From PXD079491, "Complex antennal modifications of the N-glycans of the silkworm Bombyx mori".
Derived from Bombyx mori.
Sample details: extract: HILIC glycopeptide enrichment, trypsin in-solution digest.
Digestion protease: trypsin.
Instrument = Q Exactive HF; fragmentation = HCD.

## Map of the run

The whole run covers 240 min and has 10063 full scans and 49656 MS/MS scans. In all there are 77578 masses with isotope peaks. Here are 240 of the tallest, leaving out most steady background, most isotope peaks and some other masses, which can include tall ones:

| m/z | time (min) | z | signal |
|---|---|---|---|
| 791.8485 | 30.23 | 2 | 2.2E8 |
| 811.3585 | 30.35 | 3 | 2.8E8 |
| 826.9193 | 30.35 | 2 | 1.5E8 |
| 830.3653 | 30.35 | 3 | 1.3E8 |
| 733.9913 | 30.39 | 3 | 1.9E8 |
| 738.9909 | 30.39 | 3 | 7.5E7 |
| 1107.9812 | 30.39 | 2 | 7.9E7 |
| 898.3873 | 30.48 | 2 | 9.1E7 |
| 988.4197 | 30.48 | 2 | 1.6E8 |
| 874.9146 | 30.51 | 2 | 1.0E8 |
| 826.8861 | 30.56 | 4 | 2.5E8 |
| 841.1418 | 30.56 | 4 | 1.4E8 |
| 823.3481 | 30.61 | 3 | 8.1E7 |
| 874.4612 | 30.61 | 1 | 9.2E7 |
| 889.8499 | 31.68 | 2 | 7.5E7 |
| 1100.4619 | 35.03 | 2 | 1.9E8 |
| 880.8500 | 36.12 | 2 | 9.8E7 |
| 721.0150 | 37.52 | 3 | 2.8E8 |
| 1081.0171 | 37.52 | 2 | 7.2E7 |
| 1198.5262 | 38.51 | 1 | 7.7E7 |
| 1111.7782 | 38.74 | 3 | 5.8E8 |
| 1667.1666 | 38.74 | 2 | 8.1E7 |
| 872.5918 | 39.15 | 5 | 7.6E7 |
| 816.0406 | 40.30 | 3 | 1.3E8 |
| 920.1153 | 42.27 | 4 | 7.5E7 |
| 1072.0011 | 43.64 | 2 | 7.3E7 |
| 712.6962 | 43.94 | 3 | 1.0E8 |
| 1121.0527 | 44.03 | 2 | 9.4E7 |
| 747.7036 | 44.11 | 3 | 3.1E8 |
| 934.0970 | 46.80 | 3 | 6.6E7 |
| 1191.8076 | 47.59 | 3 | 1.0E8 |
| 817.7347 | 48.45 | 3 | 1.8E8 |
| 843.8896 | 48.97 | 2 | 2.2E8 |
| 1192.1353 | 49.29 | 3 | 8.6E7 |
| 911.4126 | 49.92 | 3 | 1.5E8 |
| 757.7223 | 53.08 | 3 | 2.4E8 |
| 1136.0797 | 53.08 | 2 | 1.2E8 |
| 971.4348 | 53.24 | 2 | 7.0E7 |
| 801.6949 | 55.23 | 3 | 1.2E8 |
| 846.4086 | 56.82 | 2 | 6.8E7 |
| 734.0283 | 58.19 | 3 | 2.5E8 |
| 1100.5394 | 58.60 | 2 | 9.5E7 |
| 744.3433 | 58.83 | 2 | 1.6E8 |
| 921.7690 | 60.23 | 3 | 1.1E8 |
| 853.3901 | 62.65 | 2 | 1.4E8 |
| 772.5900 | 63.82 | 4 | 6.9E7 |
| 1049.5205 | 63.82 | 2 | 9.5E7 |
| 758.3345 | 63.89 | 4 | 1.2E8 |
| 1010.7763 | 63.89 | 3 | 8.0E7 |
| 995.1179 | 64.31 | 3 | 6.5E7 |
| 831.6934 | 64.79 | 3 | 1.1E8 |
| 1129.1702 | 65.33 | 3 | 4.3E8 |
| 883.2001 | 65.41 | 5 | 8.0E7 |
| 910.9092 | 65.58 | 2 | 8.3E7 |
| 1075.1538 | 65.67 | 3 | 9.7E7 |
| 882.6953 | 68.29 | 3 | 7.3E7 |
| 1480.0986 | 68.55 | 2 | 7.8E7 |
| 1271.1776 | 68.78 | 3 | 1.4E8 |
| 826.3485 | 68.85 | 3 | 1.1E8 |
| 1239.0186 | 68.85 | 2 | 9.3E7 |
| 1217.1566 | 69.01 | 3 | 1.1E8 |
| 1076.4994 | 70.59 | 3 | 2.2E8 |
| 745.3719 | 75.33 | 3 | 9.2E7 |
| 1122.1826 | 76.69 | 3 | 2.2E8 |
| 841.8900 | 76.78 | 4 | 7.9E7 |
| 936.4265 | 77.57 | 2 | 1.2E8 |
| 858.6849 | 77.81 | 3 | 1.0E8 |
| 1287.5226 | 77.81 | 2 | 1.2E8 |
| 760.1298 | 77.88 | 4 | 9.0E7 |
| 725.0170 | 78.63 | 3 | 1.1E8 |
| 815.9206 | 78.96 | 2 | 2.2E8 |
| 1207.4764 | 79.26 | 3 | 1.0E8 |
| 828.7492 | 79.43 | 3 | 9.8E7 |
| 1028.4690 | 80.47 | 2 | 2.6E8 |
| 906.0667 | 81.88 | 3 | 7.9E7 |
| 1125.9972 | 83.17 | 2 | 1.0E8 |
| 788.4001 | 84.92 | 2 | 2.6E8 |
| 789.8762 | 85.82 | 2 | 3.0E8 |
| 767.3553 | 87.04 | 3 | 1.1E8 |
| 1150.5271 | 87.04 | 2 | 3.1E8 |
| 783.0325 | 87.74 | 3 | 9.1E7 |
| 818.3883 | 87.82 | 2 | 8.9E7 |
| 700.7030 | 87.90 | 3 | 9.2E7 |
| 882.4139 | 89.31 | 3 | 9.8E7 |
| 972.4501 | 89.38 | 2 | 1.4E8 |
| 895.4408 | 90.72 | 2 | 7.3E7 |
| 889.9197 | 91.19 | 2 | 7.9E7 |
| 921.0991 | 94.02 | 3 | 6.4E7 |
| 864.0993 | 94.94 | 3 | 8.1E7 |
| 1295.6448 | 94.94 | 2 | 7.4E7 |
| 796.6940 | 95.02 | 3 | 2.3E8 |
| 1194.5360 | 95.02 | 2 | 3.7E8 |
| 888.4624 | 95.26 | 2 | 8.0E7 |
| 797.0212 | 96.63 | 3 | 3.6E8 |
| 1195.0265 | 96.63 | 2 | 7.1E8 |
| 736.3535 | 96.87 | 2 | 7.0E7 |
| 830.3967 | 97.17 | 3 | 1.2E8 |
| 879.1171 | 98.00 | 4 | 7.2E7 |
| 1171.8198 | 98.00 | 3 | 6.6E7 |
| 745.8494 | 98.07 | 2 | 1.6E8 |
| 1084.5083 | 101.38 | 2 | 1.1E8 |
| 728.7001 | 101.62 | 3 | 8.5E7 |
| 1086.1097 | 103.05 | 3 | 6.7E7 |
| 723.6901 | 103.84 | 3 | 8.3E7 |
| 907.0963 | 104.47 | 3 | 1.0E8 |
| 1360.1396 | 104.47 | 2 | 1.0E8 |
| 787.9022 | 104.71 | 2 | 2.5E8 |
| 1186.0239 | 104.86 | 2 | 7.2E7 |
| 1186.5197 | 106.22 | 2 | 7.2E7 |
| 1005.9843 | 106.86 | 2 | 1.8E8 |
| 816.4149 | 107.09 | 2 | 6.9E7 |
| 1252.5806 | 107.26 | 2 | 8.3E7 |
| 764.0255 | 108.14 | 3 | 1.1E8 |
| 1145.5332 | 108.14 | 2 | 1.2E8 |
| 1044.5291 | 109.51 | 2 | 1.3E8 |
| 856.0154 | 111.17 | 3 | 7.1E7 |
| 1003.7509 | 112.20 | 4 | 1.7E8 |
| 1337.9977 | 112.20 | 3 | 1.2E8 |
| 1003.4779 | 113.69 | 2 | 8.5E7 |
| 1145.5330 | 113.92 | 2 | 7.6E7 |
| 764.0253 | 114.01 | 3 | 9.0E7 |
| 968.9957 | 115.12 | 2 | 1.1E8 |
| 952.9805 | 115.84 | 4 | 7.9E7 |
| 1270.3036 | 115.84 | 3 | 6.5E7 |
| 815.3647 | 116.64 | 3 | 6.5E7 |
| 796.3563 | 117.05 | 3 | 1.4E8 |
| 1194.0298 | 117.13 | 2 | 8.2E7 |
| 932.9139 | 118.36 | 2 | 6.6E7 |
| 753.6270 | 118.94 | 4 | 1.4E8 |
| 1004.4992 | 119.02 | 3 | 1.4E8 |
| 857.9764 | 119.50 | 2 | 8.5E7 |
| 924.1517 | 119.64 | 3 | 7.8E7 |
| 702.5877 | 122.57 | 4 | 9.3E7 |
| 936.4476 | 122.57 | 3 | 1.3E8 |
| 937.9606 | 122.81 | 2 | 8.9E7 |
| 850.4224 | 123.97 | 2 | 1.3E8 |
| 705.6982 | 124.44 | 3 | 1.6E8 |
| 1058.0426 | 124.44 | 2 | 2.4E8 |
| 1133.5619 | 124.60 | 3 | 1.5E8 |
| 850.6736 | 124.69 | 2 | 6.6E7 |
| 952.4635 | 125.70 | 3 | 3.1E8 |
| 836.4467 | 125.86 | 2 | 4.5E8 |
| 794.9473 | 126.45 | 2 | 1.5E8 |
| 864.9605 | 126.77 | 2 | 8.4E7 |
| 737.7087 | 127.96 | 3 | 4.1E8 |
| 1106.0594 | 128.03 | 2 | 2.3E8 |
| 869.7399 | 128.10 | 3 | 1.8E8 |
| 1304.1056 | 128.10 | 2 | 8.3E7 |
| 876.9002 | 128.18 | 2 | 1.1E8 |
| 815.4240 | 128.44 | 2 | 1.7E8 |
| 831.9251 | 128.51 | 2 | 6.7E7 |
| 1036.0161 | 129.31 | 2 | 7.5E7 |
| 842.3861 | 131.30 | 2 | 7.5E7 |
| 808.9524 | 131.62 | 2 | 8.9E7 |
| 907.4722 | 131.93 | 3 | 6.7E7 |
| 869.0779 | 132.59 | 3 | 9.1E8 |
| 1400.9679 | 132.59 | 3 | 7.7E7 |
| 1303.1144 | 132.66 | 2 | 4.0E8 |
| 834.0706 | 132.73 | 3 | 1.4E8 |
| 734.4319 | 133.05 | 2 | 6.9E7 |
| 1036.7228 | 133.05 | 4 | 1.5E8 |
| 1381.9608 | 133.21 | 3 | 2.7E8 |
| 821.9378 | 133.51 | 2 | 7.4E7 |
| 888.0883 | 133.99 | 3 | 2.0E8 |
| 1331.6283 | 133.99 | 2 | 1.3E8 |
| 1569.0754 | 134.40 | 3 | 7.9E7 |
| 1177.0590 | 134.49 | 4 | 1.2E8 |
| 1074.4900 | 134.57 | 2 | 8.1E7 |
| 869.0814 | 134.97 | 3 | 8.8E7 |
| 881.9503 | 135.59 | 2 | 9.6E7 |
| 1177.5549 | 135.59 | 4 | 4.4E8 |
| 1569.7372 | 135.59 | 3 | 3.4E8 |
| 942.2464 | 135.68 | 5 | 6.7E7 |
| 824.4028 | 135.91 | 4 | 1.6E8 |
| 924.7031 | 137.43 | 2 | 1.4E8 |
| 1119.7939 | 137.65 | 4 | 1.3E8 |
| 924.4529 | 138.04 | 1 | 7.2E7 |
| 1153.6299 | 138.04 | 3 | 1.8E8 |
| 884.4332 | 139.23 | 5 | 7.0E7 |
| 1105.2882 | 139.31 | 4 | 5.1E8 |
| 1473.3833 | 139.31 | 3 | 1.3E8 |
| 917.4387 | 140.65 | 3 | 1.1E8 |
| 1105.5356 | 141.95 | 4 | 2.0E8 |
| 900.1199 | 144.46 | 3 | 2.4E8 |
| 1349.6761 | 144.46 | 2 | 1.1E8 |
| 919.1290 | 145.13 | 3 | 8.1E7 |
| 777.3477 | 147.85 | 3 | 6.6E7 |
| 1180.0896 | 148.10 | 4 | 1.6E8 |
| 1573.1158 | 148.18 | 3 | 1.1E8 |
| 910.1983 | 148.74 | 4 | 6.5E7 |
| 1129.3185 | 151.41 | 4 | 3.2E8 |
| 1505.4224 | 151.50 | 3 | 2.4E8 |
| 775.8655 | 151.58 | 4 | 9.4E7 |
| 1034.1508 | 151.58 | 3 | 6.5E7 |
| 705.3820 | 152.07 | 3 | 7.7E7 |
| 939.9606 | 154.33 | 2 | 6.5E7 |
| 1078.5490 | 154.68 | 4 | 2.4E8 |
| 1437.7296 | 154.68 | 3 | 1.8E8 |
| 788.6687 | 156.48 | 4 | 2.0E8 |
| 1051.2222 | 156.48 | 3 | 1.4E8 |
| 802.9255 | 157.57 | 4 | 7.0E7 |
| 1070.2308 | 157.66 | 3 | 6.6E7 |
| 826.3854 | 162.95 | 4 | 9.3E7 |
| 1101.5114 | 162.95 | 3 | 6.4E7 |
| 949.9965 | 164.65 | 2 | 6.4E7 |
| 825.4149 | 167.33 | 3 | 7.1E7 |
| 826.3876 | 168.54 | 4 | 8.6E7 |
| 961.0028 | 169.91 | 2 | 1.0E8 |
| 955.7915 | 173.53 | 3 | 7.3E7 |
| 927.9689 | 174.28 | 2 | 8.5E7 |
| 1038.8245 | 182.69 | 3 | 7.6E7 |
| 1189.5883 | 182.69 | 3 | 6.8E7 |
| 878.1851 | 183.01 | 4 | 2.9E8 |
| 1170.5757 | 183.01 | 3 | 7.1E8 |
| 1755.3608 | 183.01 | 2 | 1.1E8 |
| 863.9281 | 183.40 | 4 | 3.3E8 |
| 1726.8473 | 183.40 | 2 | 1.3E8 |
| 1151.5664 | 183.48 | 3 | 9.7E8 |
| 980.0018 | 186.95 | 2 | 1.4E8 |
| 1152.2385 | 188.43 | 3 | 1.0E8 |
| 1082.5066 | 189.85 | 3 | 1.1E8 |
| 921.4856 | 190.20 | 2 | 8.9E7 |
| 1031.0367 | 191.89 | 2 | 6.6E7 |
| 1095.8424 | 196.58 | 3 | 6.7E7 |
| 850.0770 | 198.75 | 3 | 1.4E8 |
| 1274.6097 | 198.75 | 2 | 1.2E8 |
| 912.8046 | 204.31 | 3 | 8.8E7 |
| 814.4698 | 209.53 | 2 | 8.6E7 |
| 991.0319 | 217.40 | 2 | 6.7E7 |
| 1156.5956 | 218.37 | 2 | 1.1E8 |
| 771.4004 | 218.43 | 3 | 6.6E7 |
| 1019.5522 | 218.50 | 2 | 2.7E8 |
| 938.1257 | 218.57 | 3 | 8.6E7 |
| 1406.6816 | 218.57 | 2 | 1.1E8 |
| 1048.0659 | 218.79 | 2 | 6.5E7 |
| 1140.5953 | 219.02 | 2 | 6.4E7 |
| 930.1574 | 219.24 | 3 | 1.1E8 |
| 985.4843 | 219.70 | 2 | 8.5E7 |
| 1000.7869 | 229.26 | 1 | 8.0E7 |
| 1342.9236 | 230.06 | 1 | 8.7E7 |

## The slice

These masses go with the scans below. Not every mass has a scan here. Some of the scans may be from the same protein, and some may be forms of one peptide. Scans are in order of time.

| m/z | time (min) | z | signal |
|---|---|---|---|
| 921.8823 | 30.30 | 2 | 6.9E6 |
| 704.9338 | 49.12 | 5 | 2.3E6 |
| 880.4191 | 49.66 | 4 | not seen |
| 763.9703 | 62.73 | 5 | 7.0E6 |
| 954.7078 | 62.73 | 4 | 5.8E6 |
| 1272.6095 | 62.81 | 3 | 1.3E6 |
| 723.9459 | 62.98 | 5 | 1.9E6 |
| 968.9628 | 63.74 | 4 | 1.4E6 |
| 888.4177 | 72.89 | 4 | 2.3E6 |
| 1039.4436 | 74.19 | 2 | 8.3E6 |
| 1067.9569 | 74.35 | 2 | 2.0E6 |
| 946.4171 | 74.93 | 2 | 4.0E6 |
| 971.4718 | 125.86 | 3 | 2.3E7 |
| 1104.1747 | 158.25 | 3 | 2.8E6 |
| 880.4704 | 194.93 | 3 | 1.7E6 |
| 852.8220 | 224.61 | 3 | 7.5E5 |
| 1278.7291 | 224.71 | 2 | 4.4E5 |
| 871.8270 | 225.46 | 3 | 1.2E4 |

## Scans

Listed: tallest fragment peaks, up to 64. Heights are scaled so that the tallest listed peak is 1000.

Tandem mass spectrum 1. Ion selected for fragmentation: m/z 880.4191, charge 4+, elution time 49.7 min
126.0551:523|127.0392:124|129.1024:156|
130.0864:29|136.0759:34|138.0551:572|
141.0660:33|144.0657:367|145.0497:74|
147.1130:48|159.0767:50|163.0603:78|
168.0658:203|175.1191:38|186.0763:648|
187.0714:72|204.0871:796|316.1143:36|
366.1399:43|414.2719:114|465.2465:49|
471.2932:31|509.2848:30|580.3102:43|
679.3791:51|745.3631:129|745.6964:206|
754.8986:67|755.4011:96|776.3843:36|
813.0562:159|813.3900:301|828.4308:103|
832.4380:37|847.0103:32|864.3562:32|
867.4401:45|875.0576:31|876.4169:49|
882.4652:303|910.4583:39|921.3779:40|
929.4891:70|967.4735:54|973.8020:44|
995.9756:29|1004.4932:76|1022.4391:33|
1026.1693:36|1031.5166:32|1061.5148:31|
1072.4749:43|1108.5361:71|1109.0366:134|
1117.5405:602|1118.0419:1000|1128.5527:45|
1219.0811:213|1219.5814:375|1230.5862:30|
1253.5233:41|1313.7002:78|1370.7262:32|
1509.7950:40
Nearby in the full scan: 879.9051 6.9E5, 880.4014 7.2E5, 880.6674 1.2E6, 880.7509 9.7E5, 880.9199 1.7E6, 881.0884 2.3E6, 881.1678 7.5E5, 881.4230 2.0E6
What it could be:
1. GEEEGVGGVGANHAPPDDNHAPPAADKPPPEPQHK (0.60)
Protein: Calcium-transporting ATPase (A0A8R2MAT0), if the peptide is right
Marked peaks: y1 at 147.1130, y4 at 509.2848, y7 at 832.4380, y8 at 929.4891, y8++ at 465.2465, y14++ at 754.8986, b2 at 187.0714, b3 at 316.1143, y1-H2O at 129.1024, y1-NH3 at 130.0864, a2 at 159.0767, y14++ M+1 at 755.4011

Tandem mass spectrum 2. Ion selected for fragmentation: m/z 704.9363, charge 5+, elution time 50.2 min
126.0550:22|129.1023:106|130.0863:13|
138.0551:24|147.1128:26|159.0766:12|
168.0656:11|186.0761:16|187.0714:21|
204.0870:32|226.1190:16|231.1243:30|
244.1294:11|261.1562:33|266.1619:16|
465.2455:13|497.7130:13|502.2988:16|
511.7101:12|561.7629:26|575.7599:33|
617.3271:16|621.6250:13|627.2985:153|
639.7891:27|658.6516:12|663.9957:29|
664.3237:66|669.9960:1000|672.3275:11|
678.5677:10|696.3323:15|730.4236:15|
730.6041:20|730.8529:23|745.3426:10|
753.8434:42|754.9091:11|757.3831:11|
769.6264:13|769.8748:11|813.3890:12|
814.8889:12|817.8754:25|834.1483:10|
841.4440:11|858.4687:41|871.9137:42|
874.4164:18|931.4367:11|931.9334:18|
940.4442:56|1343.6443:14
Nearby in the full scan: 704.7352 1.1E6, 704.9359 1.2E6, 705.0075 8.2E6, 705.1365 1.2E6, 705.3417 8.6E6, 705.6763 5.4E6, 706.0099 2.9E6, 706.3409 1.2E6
What it could be:
1. GEEEGVGGVGANHAPPDDNHAPPAADKPPPEPQHK via the M+2 peak (0.30)
2. GEEEGVGGVGANHAPPDDN(deam)HAPPAADKPPPEPQHK via the M+1 peak (0.15)
3. GEEEGVGGVGAN(deam)HAPPDDNHAPPAADKPPPEPQHK via the M+1 peak (0.15)
The 1 Da shift has two readings: isotope or deamidation.
Protein: Calcium-transporting ATPase (A0A8R2MAT0), if the peptide is right
Marked peaks for the first candidate: y1 at 147.1128, y8++ at 465.2455, y14++ at 754.9091, b2 at 187.0714, y1-H2O at 129.1023, y1-NH3 at 130.0863, y2-H2O at 266.1619, a2 at 159.0766

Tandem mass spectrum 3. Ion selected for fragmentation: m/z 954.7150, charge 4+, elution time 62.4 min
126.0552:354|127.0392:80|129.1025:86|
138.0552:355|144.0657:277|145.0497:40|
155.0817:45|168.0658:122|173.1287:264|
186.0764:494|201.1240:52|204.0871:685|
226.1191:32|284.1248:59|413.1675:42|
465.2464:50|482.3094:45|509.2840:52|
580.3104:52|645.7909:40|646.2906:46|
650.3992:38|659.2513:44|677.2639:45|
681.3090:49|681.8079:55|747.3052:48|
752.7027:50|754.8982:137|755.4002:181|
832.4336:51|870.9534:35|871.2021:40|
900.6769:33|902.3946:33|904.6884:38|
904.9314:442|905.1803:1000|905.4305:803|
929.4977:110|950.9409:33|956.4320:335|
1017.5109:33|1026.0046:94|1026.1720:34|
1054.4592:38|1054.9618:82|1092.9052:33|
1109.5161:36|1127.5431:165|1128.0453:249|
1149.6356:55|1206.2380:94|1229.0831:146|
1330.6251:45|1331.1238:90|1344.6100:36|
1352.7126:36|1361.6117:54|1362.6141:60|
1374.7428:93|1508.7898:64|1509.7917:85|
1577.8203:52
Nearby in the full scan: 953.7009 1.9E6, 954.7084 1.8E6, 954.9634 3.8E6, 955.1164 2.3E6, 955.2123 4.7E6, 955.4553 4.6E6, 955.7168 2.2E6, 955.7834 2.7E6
What it could be:
1. SIPGEEEGVGGVGANHAPPDDNHAPPAADKPPPEPQHK (0.60)
Protein: Calcium-transporting ATPase (A0A8R2MAT0), if the peptide is right
Marked peaks: y4 at 509.2840, y7 at 832.4336, y8++ at 465.2464, y14 at 1508.7898, y14++ at 754.8982, y21++ at 1128.0453, b2 at 201.1240, y1-H2O at 129.1025, a2 at 173.1287, y14++ M+1 at 755.4002, y14 M+1 at 1509.7917

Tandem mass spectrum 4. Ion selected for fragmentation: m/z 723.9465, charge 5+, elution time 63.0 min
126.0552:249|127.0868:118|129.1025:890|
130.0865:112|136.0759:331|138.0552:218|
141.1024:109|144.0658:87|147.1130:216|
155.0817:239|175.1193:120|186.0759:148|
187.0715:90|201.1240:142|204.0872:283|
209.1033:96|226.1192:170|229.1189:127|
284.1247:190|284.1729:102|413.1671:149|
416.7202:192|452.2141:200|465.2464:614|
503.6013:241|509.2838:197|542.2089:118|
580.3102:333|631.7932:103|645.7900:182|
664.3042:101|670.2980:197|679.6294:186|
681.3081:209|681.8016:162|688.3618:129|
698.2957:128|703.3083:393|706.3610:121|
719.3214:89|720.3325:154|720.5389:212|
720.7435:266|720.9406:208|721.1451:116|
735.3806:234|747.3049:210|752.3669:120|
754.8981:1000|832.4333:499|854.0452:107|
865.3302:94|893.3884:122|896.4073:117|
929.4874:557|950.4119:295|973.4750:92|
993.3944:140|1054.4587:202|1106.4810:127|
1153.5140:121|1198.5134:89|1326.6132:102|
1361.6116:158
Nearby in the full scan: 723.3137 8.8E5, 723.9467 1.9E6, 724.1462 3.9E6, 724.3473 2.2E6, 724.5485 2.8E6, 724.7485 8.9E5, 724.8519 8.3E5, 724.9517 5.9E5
What it could be:
1. PGEEEGVGGVGANHAPPDDNHAPPAADKPPPEPQHK (0.99)
Protein: Calcium-transporting ATPase (A0A8R2MAT0)
Marked peaks: y1 at 147.1130, y2 at 284.1729, y4 at 509.2838, y6 at 735.3806, y7 at 832.4333, y7++ at 416.7202, y8 at 929.4874, y8++ at 465.2464, y14++ at 754.8981, y14+++ at 503.6013, y18++ at 973.4750, y21+++ at 752.3669, b2 at 155.0817, b3 at 284.1247, b4 at 413.1671, b5 at 542.2089, b7 at 698.2957, b13 at 1153.5140, b14++ at 645.7900, b15 at 1361.6116, b15++ at 681.3081, b19++ at 893.3884, b20++ at 950.4119, b21+++ at 679.6294, b22++ at 1054.4587, b22+++ at 703.3083, b28+++ at 896.4073, y1-H2O at 129.1025, y1-NH3 at 130.0865, a2 at 127.0868, p-NH3^5 at 720.5389, internal GE at 187.0715, internal HA at 209.1033, internal PQ at 226.1192, internal PEPQ at 452.2141, internal PPAADK at 580.3102, p-NH3^5 M+1 at 720.7435, p-NH3^5 M+2 at 720.9406, p-NH3^5 M+3 at 721.1451

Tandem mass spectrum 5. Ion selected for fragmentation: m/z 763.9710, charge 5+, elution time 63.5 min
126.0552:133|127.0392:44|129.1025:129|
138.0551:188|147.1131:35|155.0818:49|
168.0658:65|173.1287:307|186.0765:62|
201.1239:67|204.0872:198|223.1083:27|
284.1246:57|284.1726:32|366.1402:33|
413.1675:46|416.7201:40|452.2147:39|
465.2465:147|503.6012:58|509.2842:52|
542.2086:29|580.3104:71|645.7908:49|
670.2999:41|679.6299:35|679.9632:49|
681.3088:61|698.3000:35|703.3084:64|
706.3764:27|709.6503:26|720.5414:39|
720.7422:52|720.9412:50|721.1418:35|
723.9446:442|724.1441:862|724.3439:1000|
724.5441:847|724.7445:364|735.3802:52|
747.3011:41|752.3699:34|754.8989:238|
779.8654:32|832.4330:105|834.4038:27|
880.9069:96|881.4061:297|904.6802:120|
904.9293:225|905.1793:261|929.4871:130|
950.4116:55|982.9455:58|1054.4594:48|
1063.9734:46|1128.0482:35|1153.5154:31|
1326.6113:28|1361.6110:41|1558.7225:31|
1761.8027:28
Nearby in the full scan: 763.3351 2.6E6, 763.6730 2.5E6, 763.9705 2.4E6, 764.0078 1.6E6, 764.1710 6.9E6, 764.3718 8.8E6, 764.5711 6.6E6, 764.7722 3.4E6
Relative to scan 4, this peptide measures about 200.12 Da heavier. The peaks in common include that scan's y6, y7, y7++, y8, y8++, y14++, y14+++ and y21+++.
What it could be:
1. SIPGEEEGVGGVGANHAPPDDNHAPPAADKPPPEPQHK (0.90)
Protein: Calcium-transporting ATPase (A0A8R2MAT0)
Marked peaks: y1 at 147.1131, y2 at 284.1726, y4 at 509.2842, y6 at 735.3802, y7 at 832.4330, y7++ at 416.7201, y8 at 929.4871, y8++ at 465.2465, y13++ at 706.3764, y14++ at 754.8989, y14+++ at 503.6012, y21++ at 1128.0482, y21+++ at 752.3699, y36^5 at 723.9446, b2 at 201.1239, y1-H2O at 129.1025, a2 at 173.1287, y36^5 M+1 at 724.1441, y36^5 M+2 at 724.3439, y36^5 M+3 at 724.5441

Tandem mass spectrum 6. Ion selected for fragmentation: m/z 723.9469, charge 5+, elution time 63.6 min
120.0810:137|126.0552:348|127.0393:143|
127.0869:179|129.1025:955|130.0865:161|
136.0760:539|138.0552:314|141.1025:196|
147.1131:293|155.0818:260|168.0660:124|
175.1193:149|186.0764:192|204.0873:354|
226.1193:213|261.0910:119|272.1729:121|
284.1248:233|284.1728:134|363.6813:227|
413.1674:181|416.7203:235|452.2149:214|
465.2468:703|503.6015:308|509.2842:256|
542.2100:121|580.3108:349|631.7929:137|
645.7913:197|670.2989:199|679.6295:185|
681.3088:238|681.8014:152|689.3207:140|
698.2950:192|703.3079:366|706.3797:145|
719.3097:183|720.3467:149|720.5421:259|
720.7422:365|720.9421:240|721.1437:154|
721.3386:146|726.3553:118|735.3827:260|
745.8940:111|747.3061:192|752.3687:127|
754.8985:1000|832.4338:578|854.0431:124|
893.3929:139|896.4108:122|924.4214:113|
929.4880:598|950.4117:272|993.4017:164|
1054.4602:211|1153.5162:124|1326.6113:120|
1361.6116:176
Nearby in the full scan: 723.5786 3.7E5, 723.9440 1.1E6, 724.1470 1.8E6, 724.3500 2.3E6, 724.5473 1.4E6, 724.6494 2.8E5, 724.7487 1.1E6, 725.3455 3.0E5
Same precursor as scan 4. Shared peaks include that scan's y6, y7, y7++, y8, y8++, y14++, y14+++ and y21+++.
What it could be:
1. PGEEEGVGGVGANHAPPDDNHAPPAADKPPPEPQHK (0.99)
Protein: Calcium-transporting ATPase (A0A8R2MAT0)
Marked peaks: y1 at 147.1131, y2 at 284.1728, y4 at 509.2842, y6 at 735.3827, y7 at 832.4338, y7++ at 416.7203, y8 at 929.4880, y8++ at 465.2468, y14++ at 754.8985, y14+++ at 503.6015, y21+++ at 752.3687, b2 at 155.0818, b3 at 284.1248, b4 at 413.1674, b5 at 542.2100, b7 at 698.2950, b13 at 1153.5162, b14++ at 645.7913, b15 at 1361.6116, b15++ at 681.3088, b19++ at 893.3929, b20++ at 950.4117, b21+++ at 679.6295, b22++ at 1054.4602, b22+++ at 703.3079, b28+++ at 896.4108, y1-H2O at 129.1025, y1-NH3 at 130.0865, y14-H2O++ at 745.8940, a2 at 127.0869, p-H2O^5 at 720.3467, p-NH3^5 at 720.5421, internal PQ at 226.1193, internal PEPQ at 452.2149, internal PPAADK at 580.3108, p-NH3^5 M+1 at 720.7422, p-NH3^5 M+2 at 720.9421, p-NH3^5 M+3 at 721.1437

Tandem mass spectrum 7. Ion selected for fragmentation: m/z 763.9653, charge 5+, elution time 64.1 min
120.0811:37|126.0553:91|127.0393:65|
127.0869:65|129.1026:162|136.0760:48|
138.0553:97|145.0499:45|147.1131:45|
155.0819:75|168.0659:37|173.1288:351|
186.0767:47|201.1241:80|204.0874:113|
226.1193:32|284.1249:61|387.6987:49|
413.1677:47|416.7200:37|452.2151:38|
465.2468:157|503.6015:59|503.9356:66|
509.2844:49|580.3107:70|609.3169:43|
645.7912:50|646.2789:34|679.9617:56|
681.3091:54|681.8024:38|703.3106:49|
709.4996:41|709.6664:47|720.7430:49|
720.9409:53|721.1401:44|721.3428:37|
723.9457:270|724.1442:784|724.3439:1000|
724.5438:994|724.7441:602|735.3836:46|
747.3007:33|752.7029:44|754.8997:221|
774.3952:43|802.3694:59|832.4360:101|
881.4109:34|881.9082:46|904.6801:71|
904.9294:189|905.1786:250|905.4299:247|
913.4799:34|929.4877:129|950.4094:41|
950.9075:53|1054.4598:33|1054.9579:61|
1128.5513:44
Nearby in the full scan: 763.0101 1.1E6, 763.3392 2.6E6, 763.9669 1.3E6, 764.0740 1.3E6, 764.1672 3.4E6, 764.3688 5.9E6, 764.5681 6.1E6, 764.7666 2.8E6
The same precursor as scan 5. The peaks in common include scan 5's y6, y7, y7++, y8, y8++, y14++, y14+++ and y36^5.
What it could be:
1. SIPGEEEGVGGVGANHAPPDDNHAPPAADKPPPEPQHK (0.60)
Protein: Calcium-transporting ATPase (A0A8R2MAT0), if the peptide is right
Marked peaks: y1 at 147.1131, y4 at 509.2844, y6 at 735.3836, y7 at 832.4360, y7++ at 416.7200, y8 at 929.4877, y8++ at 465.2468, y14++ at 754.8997, y14+++ at 503.6015, y36^5 at 723.9457, b2 at 201.1241, b25+++ at 802.3694, y1-H2O at 129.1026, a2 at 173.1288, y14+++ M+1 at 503.9356, y36^5 M+1 at 724.1442, y36^5 M+2 at 724.3439, y36^5 M+3 at 724.5438

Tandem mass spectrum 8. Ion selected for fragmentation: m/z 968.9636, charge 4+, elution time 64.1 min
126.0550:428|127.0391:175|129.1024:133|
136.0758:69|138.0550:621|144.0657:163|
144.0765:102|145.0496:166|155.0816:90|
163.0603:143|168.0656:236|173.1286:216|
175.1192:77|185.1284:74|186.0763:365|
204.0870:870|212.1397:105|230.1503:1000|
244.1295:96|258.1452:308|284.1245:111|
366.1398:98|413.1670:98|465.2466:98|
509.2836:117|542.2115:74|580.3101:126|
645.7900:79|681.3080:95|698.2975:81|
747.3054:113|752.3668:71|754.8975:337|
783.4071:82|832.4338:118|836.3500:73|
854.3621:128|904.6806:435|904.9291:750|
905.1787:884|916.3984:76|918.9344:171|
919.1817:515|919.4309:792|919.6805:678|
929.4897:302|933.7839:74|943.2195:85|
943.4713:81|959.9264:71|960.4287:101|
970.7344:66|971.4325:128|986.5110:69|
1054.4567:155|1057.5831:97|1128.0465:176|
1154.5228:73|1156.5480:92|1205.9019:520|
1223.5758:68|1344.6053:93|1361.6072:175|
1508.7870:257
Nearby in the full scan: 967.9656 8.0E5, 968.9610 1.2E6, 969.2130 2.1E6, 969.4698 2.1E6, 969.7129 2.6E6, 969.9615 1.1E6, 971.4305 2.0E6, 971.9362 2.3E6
What it could be:
1. (cam)-SIPGEEEGVGGVGANHAPPDDNHAPPAADKPPPEPQHK (0.30)
Protein: Calcium-transporting ATPase (A0A8R2MAT0), if the peptide is right
Marked peaks: y4 at 509.2836, y7 at 832.4338, y8 at 929.4897, y8++ at 465.2466, y9 at 1057.5831, y14 at 1508.7870, y14++ at 754.8975, y21++ at 1128.0465, y21+++ at 752.3668, y36+++ at 1205.9019, y36++++ at 904.6806, b2 at 258.1452, y1-H2O at 129.1024, y23-NH3++ at 1223.5758, a2 at 230.1503, internal PGE at 284.1245, internal PGEE at 413.1670, internal PGEEE at 542.2115, internal PPAADK at 580.3101, y36++++ M+1 at 904.9291, y36++++ M+2 at 905.1787

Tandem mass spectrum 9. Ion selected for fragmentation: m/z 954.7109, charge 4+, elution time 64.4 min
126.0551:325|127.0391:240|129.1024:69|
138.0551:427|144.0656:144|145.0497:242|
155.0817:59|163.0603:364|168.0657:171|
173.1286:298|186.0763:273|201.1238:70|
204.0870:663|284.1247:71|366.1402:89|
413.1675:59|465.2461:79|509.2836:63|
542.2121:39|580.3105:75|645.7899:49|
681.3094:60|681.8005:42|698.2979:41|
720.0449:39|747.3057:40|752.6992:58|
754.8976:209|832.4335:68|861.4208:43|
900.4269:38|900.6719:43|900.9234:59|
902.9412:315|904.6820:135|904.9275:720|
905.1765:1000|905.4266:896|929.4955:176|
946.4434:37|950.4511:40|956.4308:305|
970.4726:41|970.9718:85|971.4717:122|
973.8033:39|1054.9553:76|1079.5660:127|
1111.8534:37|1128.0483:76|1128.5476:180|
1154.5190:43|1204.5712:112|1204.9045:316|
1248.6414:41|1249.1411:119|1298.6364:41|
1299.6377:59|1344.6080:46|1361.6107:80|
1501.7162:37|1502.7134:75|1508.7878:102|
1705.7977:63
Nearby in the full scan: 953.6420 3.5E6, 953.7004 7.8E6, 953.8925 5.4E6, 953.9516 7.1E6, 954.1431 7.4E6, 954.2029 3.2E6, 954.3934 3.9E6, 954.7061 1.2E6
The same neutral mass as scan 5, at another charge. Shared peaks include that scan's b2, y4, y7, y8++, y14++ and y21++.
What it could be:
1. SIPGEEEGVGGVGANHAPPDDNHAPPAADKPPPEPQHK (0.60)
Protein: Calcium-transporting ATPase (A0A8R2MAT0), if the peptide is right
Marked peaks: y4 at 509.2836, y7 at 832.4335, y8++ at 465.2461, y14 at 1508.7878, y14++ at 754.8976, y21++ at 1128.0483, y36++++ at 904.6820, b2 at 201.1238, b24++ at 1154.5190, y1-H2O at 129.1024, a2 at 173.1286, p-NH3++++ at 950.4511, y21++ M+1 at 1128.5476

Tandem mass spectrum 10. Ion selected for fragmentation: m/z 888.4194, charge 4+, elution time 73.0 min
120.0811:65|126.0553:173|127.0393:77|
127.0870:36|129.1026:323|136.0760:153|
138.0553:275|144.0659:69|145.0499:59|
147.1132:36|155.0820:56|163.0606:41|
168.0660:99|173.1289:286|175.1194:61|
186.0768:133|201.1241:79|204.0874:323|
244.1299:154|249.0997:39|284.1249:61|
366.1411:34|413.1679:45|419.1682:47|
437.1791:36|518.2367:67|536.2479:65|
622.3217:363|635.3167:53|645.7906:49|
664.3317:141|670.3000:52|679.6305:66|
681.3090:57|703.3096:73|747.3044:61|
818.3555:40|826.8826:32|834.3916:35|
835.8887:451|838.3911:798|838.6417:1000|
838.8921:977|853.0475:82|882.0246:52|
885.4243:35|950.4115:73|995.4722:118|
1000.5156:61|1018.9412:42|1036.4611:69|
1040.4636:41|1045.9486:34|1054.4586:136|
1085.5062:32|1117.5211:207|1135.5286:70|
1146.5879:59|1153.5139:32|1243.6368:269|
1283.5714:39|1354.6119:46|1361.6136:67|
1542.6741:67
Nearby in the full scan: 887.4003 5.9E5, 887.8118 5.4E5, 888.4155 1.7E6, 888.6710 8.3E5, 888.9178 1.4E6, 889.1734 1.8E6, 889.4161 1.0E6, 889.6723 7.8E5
Against scan 5, the neutral mass is about 265.17 Da lighter. Shared peaks include scan 5's b2. Moved by the same mass, divided by the ion's charge: that scan's y8 to 664.3317 (y6 here), y14++ to 622.3217 (y12++ here), y21++ to 995.4722 (y19++ here).
What it could be:
1. SIPGEEEGVGGVGANHAPPDDNHAPPAADKPPPEPQ (0.60)
Protein: Calcium-transporting ATPase (A0A8R2MAT0), if the peptide is right
Marked peaks: y2 at 244.1299, y6 at 664.3317, y11 at 1146.5879, y12 at 1243.6368, y12++ at 622.3217, y19++ at 995.4722, y34+++ at 1117.5211, y34++++ at 838.3911, b2 at 201.1241, b35+++ at 1135.5286, a2 at 173.1289, y34++++ M+1 at 838.6417, y34++++ M+2 at 838.8921

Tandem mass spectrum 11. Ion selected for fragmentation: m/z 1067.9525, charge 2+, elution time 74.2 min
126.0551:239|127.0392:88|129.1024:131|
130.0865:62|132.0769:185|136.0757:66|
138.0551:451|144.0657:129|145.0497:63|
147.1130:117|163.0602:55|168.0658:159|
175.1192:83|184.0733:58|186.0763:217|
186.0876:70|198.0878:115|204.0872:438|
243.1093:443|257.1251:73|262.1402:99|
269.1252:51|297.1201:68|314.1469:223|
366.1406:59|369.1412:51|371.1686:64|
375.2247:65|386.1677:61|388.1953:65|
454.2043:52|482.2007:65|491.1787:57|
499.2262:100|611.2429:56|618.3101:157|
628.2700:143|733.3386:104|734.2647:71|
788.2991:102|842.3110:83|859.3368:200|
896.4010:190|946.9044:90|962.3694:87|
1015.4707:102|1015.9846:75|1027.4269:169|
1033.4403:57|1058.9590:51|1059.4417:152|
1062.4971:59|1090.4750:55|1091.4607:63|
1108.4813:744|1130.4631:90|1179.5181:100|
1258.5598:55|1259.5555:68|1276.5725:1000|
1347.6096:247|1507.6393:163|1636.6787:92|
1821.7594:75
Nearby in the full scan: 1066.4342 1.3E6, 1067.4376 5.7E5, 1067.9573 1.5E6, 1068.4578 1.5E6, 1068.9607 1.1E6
What it could be:
1. (cam)-GQAGQEC(cam)APAPDYDNELDK (0.45)
Protein: Calcium-transporting ATPase (A0A8R2MAT0), if the peptide is right
Marked peaks: y1 at 147.1130, y2 at 262.1402, y3 at 375.2247, y5 at 618.3101, y6 at 733.3386, y7 at 896.4010, y9 at 1108.4813, y10 at 1179.5181, y11 at 1276.5725, y12 at 1347.6096, y13 at 1507.6393, y14 at 1636.6787, y16 at 1821.7594, y17++ at 946.9044, b2 at 243.1093, b3 at 314.1469, b4 at 371.1686, b5 at 499.2262, b6 at 628.2700, b7 at 788.2991, b8 at 859.3368, b10 at 1027.4269, y1-H2O at 129.1024, y1-NH3 at 130.0865, y9-H2O at 1090.4750, y9-NH3 at 1091.4607, y11-H2O at 1258.5598, y11-NH3 at 1259.5555, b3-NH3 at 297.1201, b5-NH3 at 482.2007, b6-NH3 at 611.2429, b8-NH3 at 842.3110, p-H2O++ at 1058.9590, p-NH3++ at 1059.4417, internal GQ at 186.0876, internal QAG at 257.1251, internal AGQE at 386.1677, internal PDYD at 491.1787, internal PDYDNE at 734.2647, immonium Y at 136.0757

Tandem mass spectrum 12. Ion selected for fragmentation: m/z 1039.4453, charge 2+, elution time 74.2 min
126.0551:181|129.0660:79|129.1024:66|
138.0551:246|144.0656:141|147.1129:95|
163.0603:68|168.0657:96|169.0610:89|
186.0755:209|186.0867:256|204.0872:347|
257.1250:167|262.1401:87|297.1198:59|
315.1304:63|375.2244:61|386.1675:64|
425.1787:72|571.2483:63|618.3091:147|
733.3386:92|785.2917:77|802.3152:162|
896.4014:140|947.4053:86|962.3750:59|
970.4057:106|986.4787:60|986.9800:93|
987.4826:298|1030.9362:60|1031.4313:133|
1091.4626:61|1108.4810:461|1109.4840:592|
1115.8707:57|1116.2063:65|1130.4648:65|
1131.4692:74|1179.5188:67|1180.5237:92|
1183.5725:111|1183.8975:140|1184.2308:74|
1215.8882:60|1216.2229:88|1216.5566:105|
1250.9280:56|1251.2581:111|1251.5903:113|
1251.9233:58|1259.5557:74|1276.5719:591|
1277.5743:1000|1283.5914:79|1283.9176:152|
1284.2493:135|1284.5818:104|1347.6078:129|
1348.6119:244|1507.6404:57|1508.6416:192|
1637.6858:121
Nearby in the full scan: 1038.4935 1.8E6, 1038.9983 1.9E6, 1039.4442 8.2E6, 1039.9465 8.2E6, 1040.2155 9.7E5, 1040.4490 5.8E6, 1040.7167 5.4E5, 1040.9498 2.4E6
What it could be:
1. GQAGQEC(cam)APAPDYDNELDK (0.99)
Protein: Calcium-transporting ATPase (A0A8R2MAT0)
Marked peaks: y1 at 147.1129, y2 at 262.1401, y3 at 375.2244, y5 at 618.3091, y6 at 733.3386, y7 at 896.4014, y9 at 1108.4810, y10 at 1179.5188, y11 at 1276.5719, y12 at 1347.6078, y13 at 1507.6404, b2 at 186.0867, b3 at 257.1250, b6 at 571.2483, b8 at 802.3152, b10 at 970.4057, y1-H2O at 129.1024, y9-NH3 at 1091.4626, y11-NH3 at 1259.5557, b2-NH3 at 169.0610, b4-NH3 at 297.1198, b5-NH3 at 425.1787, b8-NH3 at 785.2917, p-NH3++ at 1030.9362, internal GQE at 315.1304, internal AGQE at 386.1675, p-NH3++ M+1 at 1031.4313, y9 M+1 at 1109.4840, y10 M+1 at 1180.5237

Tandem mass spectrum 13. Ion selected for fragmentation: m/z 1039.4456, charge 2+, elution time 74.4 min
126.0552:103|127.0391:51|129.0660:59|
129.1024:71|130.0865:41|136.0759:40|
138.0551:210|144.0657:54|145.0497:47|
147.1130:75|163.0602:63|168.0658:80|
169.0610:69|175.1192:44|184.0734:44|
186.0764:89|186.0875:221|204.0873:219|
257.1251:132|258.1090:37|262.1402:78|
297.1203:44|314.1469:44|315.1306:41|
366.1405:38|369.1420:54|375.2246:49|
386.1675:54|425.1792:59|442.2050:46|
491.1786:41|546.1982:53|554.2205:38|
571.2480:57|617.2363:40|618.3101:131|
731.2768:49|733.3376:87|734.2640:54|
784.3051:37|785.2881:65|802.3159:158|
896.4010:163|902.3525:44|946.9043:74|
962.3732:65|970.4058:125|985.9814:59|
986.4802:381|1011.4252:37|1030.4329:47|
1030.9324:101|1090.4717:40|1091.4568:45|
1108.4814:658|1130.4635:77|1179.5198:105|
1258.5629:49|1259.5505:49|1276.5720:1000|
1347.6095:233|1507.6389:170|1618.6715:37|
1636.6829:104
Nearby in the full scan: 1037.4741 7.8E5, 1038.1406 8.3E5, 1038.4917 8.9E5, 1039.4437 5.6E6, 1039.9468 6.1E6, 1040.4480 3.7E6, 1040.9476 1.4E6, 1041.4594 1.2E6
Same precursor as scan 12 and at about the same time. The peaks in common include scan 12's y5, y6, y7, y9, y10, y11, y12 and y13.
What it could be:
1. GQAGQEC(cam)APAPDYDNELDK (0.99)
Protein: Calcium-transporting ATPase (A0A8R2MAT0)
Marked peaks: y1 at 147.1130, y2 at 262.1402, y3 at 375.2246, y5 at 618.3101, y6 at 733.3376, y7 at 896.4010, y8 at 1011.4252, y9 at 1108.4814, y10 at 1179.5198, y11 at 1276.5720, y12 at 1347.6095, y13 at 1507.6389, y14 at 1636.6829, y17++ at 946.9043, b2 at 186.0875, b3 at 257.1251, b4 at 314.1469, b5 at 442.2050, b6 at 571.2480, b7 at 731.2768, b8 at 802.3159, b10 at 970.4058, y1-H2O at 129.1024, y1-NH3 at 130.0865, y9-H2O at 1090.4717, y9-NH3 at 1091.4568, y11-H2O at 1258.5629, y11-NH3 at 1259.5505, y14-H2O at 1618.6715, b2-NH3 at 169.0610, b4-NH3 at 297.1203, b5-NH3 at 425.1792, b6-NH3 at 554.2205, b8-H2O at 784.3051, b8-NH3 at 785.2881, p-H2O++ at 1030.4329, p-NH3++ at 1030.9324, internal AG at 129.0660, internal QE at 258.1090, internal GQE at 315.1306, internal AGQE at 386.1675, internal PDYD at 491.1786, internal PDYDNE at 734.2640, immonium Y at 136.0759

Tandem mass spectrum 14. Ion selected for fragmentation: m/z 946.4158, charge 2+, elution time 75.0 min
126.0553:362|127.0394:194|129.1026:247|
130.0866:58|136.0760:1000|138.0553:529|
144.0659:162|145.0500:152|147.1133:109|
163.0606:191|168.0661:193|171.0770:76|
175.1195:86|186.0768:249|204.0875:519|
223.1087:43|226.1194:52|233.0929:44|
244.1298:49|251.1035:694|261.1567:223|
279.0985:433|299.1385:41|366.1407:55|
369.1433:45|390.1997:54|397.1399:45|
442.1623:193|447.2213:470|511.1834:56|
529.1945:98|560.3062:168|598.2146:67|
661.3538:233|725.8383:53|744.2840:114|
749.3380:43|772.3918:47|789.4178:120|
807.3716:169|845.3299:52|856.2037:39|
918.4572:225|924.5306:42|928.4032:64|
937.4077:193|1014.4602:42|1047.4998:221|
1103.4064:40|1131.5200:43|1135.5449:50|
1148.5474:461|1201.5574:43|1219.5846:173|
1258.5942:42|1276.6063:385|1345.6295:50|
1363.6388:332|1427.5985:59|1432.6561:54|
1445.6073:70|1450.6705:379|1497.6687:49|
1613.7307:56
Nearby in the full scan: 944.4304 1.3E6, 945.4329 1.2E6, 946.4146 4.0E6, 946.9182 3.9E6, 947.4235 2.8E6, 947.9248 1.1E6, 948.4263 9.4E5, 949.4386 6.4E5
What it could be:
1. DYYSSGATEEQTLGENK (0.99)
Protein: (S)-2-hydroxy-acid oxidase (A0A8R1WG28)
Marked peaks: y1 at 147.1133, y2 at 261.1567, y3 at 390.1997, y4 at 447.2213, y5 at 560.3062, y6 at 661.3538, y7 at 789.4178, y8 at 918.4572, y9 at 1047.4998, y10 at 1148.5474, y11 at 1219.5846, y12 at 1276.6063, y13 at 1363.6388, y14 at 1450.6705, y14++ at 725.8383, y15 at 1613.7307, y15++ at 807.3716, b2 at 279.0985, b3 at 442.1623, b4 at 529.1945, b7 at 744.2840, b8 at 845.3299, b13 at 1445.6073, y1-H2O at 129.1026, y1-NH3 at 130.0866, y2-NH3 at 244.1298, y7-NH3 at 772.3918, y10-NH3 at 1131.5200, y12-H2O at 1258.5942, y13-H2O at 1345.6295, y14-H2O at 1432.6561, b4-H2O at 511.1834, b5-H2O at 598.2146, b13-H2O at 1427.5985, a2 at 251.1035, p-H2O++ at 937.4077, immonium Y at 136.0760

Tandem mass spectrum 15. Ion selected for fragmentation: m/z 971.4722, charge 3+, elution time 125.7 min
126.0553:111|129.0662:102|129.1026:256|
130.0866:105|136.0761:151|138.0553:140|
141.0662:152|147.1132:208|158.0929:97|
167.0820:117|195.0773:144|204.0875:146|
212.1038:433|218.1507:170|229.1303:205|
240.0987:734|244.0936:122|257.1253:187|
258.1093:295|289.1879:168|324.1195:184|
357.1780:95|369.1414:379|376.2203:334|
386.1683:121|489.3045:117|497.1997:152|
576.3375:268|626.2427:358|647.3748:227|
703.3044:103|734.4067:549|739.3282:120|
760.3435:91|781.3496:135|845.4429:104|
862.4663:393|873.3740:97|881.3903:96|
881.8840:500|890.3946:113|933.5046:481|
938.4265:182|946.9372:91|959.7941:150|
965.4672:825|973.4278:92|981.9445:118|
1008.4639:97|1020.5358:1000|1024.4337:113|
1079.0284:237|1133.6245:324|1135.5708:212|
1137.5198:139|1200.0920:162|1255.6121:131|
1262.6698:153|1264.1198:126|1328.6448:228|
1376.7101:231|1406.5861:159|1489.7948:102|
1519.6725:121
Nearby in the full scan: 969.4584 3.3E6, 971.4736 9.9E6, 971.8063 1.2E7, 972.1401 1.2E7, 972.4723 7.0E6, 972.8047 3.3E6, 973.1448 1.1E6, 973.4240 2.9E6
What it could be:
1. FGGNPNDVTISGC(cam)SAGSASIDLLTTSTAAK (0.60)
Protein: Carboxylic ester hydrolase (A0A8R1WIA6), if the peptide is right
Marked peaks: y1 at 147.1132, y2 at 218.1507, y3 at 289.1879, y1-H2O at 129.1026, y1-NH3 at 130.0866, p-H2O+++ at 965.4672

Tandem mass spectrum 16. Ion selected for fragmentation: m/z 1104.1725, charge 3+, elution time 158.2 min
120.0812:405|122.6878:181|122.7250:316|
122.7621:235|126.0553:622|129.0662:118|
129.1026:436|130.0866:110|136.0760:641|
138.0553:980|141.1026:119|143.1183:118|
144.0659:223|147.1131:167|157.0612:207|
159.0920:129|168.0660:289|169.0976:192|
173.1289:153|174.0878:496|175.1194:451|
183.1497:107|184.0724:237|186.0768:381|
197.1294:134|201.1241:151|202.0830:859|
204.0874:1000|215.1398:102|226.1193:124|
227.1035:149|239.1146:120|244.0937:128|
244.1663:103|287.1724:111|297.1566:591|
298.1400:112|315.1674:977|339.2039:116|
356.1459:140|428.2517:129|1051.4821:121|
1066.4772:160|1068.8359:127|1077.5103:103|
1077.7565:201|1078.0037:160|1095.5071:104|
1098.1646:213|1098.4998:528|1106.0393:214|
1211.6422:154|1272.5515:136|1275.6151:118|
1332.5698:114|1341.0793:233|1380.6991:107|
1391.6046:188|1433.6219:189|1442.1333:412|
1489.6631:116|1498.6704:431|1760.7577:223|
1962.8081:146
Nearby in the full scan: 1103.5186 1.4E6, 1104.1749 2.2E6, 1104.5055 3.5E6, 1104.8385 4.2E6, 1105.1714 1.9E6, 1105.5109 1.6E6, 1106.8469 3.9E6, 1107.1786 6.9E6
What it could be: no reliable match

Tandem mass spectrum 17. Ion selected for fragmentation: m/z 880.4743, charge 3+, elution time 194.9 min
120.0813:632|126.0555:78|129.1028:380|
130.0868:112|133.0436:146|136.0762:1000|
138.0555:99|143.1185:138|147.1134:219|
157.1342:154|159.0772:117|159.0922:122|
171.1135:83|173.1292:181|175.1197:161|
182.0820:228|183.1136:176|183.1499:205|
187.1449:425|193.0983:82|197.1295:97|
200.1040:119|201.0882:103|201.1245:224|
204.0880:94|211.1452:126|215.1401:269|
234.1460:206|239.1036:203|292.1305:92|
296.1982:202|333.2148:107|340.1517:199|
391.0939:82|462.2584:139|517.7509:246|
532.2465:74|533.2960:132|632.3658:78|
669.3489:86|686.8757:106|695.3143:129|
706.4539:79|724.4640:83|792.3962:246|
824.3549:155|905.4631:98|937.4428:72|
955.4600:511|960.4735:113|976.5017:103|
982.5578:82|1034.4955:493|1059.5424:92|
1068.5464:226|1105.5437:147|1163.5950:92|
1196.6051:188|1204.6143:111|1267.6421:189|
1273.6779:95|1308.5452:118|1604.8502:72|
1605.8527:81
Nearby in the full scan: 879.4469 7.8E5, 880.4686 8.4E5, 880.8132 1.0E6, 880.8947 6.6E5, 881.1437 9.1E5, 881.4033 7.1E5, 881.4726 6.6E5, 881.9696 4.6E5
What it could be:
1. VTLPLTVEEYQVAQLYC(cam)VAEVSK (0.99)
Protein: Phosphatidylinositol transfer protein N-terminal domain-containing protein (A0A8R1WIL8)
Marked peaks: y1 at 147.1134, y2 at 234.1460, y3 at 333.2148, y4 at 462.2584, y5 at 533.2960, y6 at 632.3658, y7 at 792.3962, y8 at 955.4600, y9 at 1068.5464, y10 at 1196.6051, y11 at 1267.6421, y20++ at 1163.5950, b2 at 201.1245, b7 at 724.4640, b9 at 982.5578, b11 at 1273.6779, y1-H2O at 129.1028, y1-NH3 at 130.0868, y8-H2O at 937.4428, b2-H2O at 183.1136, b3-H2O at 296.1982, b7-H2O at 706.4539, a2 at 173.1292, internal VA-CO at 143.1185, internal VA at 171.1135, internal LP-CO at 183.1499, internal TL-CO at 187.1449, internal TL-H2O at 197.1295, internal AQ at 200.1040, internal AE at 201.0882, internal LP at 211.1452, internal TL at 215.1401, internal YQ at 292.1305, internal PLTVEE at 669.3489, immonium C(cam) at 133.0436, immonium Y at 136.0762

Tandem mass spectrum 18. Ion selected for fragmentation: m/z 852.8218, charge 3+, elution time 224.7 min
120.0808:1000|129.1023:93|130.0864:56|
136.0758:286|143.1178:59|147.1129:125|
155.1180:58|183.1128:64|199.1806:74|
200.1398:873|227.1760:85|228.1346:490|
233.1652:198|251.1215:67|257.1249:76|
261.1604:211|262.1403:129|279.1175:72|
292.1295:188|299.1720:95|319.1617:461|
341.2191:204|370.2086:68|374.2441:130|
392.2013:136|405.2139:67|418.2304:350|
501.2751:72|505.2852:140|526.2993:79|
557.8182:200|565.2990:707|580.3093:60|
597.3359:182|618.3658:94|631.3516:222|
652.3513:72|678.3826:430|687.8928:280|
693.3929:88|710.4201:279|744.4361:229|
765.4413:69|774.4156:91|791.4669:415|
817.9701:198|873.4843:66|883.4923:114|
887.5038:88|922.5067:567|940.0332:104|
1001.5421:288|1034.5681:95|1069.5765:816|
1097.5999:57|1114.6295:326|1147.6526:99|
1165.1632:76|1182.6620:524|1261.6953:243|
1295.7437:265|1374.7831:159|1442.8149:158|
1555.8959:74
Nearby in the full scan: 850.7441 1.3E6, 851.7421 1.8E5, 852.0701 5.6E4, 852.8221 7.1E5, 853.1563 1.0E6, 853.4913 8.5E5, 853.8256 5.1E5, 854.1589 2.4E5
What it could be:
1. NILGQAIYQLFIIFMLLFVGDK (0.99)
Protein: Calcium-transporting ATPase (A0A8R2MAT0)
Marked peaks: y1 at 147.1129, y2 at 262.1403, y3 at 319.1617, y4 at 418.2304, y5 at 565.2990, y6 at 678.3826, y7 at 791.4669, y8 at 922.5067, y9 at 1069.5765, y10 at 1182.6620, y11 at 1295.7437, y12 at 1442.8149, y13 at 1555.8959, y20++ at 1165.1632, b2 at 228.1346, b3 at 341.2191, b5 at 526.2993, b6 at 597.3359, b7 at 710.4201, b8 at 873.4843, b9 at 1001.5421, b10 at 1114.6295, b11 at 1261.6953, b12 at 1374.7831, y1-H2O at 129.1023, y1-NH3 at 130.0864, b6-NH3 at 580.3093, b7-NH3 at 693.3929, b10-NH3 at 1097.5999, a2 at 200.1398, internal IL-CO at 199.1806, internal IL at 227.1760, internal LF-CO at 233.1652, internal FM-CO at 251.1215, internal GQA at 257.1249, internal LF at 261.1604, internal FM at 279.1175, internal YQ at 292.1295, internal LGQ at 299.1720, internal LGQA at 370.2086, internal LFI at 374.2441, internal IFM at 392.2013, internal IYQ at 405.2139, internal IIFM at 505.2852, immonium F at 120.0808, immonium Y at 136.0758

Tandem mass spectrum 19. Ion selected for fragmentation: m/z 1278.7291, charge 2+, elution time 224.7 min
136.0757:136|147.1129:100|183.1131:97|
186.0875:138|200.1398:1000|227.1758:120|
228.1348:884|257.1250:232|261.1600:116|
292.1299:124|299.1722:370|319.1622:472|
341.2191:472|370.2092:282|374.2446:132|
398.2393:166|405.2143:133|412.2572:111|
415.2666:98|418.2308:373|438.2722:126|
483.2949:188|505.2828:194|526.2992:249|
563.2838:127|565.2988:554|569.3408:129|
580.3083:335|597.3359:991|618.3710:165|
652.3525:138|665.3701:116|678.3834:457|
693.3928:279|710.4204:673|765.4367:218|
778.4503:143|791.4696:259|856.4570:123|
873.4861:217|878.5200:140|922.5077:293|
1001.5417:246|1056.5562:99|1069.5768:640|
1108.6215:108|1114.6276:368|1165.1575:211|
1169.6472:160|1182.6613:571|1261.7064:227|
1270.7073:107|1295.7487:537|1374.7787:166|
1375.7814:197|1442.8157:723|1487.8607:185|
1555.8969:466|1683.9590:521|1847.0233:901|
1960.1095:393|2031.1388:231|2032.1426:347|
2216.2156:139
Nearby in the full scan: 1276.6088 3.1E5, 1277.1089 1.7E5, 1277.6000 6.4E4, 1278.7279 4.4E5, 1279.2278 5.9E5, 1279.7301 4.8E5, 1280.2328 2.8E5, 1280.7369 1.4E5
Same neutral mass as scan 18, in a different charge state and at about the same time. The peaks in common include scan 18's y7, y8, y9, y10, y11, y12, y13 and y20++.
What it could be:
1. NILGQAIYQLFIIFMLLFVGDK (0.99)
Protein: Calcium-transporting ATPase (A0A8R2MAT0)
Marked peaks: y1 at 147.1129, y3 at 319.1622, y4 at 418.2308, y5 at 565.2988, y6 at 678.3834, y7 at 791.4696, y8 at 922.5077, y9 at 1069.5768, y10 at 1182.6613, y11 at 1295.7487, y12 at 1442.8157, y13 at 1555.8969, y13++ at 778.4503, y14 at 1683.9590, y15 at 1847.0233, y16 at 1960.1095, y17 at 2031.1388, y19 at 2216.2156, y19++ at 1108.6215, y20++ at 1165.1575, b2 at 228.1348, b3 at 341.2191, b4 at 398.2393, b5 at 526.2992, b6 at 597.3359, b7 at 710.4204, b8 at 873.4861, b9 at 1001.5417, b10 at 1114.6276, b11 at 1261.7064, b12 at 1374.7787, b13 at 1487.8607, b6-NH3 at 580.3083, b7-NH3 at 693.3928, b8-NH3 at 856.4570, a2 at 200.1398, a6 at 569.3408, internal GQ at 186.0875, internal IL at 227.1758, internal GQA at 257.1250, internal LF at 261.1600, internal YQ at 292.1299, internal LGQ at 299.1722, internal LGQA at 370.2092, internal LFI at 374.2446, internal IYQ at 405.2143, internal ILGQ at 412.2572, internal IIFM at 505.2828, immonium Y at 136.0757, b12 M+1 at 1375.7814, y17 M+1 at 2032.1426

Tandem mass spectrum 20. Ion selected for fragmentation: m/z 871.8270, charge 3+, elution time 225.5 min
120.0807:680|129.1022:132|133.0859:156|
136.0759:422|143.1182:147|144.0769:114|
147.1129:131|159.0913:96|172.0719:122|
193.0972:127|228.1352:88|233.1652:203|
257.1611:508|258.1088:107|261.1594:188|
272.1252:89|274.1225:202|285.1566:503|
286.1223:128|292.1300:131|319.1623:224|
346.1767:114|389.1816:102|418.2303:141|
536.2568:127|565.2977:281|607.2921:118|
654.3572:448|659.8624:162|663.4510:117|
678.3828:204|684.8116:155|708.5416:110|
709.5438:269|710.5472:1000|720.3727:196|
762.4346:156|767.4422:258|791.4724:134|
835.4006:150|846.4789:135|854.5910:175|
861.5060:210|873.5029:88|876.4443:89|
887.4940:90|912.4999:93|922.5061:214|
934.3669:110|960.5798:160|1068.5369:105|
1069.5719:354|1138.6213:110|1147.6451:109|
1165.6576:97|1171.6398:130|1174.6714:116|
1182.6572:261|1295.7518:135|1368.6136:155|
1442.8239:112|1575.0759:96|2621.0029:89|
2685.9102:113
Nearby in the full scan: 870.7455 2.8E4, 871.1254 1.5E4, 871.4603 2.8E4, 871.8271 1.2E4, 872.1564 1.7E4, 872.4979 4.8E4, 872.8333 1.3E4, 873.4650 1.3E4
Against scan 19, the neutral mass is about 57.02 Da heavier. Recurring here: scan 19's y5, y6, y7, y8, y9, y10, y11 and y12. Shifted by that mass: that scan's b2 to 285.1566, b6 to 654.3572, b7 to 767.4422, b10 to 1171.6398.
What it could be:
1. (cam)-NILGQAIYQLFIIFMLLFVGDK (0.90)
Protein: Calcium-transporting ATPase (A0A8R2MAT0)
Marked peaks: y1 at 147.1129, y3 at 319.1623, y4 at 418.2303, y5 at 565.2977, y6 at 678.3828, y7 at 791.4724, y8 at 922.5061, y9 at 1069.5719, y10 at 1182.6572, y11 at 1295.7518, y12 at 1442.8239, b1 at 172.0719, b2 at 285.1566, b6 at 654.3572, b7 at 767.4422, b10 at 1171.6398, y1-H2O at 129.1022, b8-H2O at 912.4999, a1 at 144.0769, a2 at 257.1611, internal LF-CO at 233.1652, internal LF at 261.1594, internal VGD at 272.1252, internal YQ at 292.1300, immonium F at 120.0807, immonium Y at 136.0759

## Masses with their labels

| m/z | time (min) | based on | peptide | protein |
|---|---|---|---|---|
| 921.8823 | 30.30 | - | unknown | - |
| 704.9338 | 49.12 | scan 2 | GEEEGVGGVGANHAPPDDNHAPPAADKPPPEPQHK via the M+2 peak (only a guess) | Calcium-transporting ATPase (A0A8R2MAT0), if the peptide is right |
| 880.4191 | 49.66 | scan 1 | GEEEGVGGVGANHAPPDDNHAPPAADKPPPEPQHK (uncertain) | Calcium-transporting ATPase (A0A8R2MAT0), if the peptide is right |
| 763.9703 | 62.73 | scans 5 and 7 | SIPGEEEGVGGVGANHAPPDDNHAPPAADKPPPEPQHK | Calcium-transporting ATPase (A0A8R2MAT0) |
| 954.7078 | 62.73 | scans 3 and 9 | SIPGEEEGVGGVGANHAPPDDNHAPPAADKPPPEPQHK (uncertain) | Calcium-transporting ATPase (A0A8R2MAT0), if the peptide is right |
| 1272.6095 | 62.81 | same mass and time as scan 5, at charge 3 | SIPGEEEGVGGVGANHAPPDDNHAPPAADKPPPEPQHK | Calcium-transporting ATPase (A0A8R2MAT0) |
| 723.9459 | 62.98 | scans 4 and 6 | PGEEEGVGGVGANHAPPDDNHAPPAADKPPPEPQHK | Calcium-transporting ATPase (A0A8R2MAT0) |
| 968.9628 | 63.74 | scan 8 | (cam)-SIPGEEEGVGGVGANHAPPDDNHAPPAADKPPPEPQHK (only a guess) | Calcium-transporting ATPase (A0A8R2MAT0), if the peptide is right |
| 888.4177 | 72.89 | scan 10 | SIPGEEEGVGGVGANHAPPDDNHAPPAADKPPPEPQ (uncertain) | Calcium-transporting ATPase (A0A8R2MAT0), if the peptide is right |
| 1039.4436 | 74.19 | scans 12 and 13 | GQAGQEC(cam)APAPDYDNELDK | Calcium-transporting ATPase (A0A8R2MAT0) |
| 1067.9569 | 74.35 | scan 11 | (cam)-GQAGQEC(cam)APAPDYDNELDK (only a guess) | Calcium-transporting ATPase (A0A8R2MAT0), if the peptide is right |
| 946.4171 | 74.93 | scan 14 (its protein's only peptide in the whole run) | DYYSSGATEEQTLGENK | (S)-2-hydroxy-acid oxidase (A0A8R1WG28) (rests on one peptide) |
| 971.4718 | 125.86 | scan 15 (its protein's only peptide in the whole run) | FGGNPNDVTISGC(cam)SAGSASIDLLTTSTAAK (uncertain) | Carboxylic ester hydrolase (A0A8R1WIA6), if the peptide is right (rests on one peptide) |
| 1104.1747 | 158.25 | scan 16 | unknown | - |
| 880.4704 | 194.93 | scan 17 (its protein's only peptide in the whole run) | VTLPLTVEEYQVAQLYC(cam)VAEVSK | Phosphatidylinositol transfer protein N-terminal domain-containing protein (A0A8R1WIL8) (rests on one peptide) |
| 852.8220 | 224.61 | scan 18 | NILGQAIYQLFIIFMLLFVGDK | Calcium-transporting ATPase (A0A8R2MAT0) |
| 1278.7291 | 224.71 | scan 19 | NILGQAIYQLFIIFMLLFVGDK | Calcium-transporting ATPase (A0A8R2MAT0) |
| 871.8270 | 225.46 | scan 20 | (cam)-NILGQAIYQLFIIFMLLFVGDK | Calcium-transporting ATPase (A0A8R2MAT0) |

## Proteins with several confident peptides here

- Scans 4, 5, 6, 12, 13, 18, 19 and 20: 4 peptides of Calcium-transporting ATPase (A0A8R2MAT0). These scans cover residues 301-338, 917-938 and 1061-1079 of its 1189 residues. Scans 1, 2, 3, 7, 8, 9, 10 and 11 may belong here too.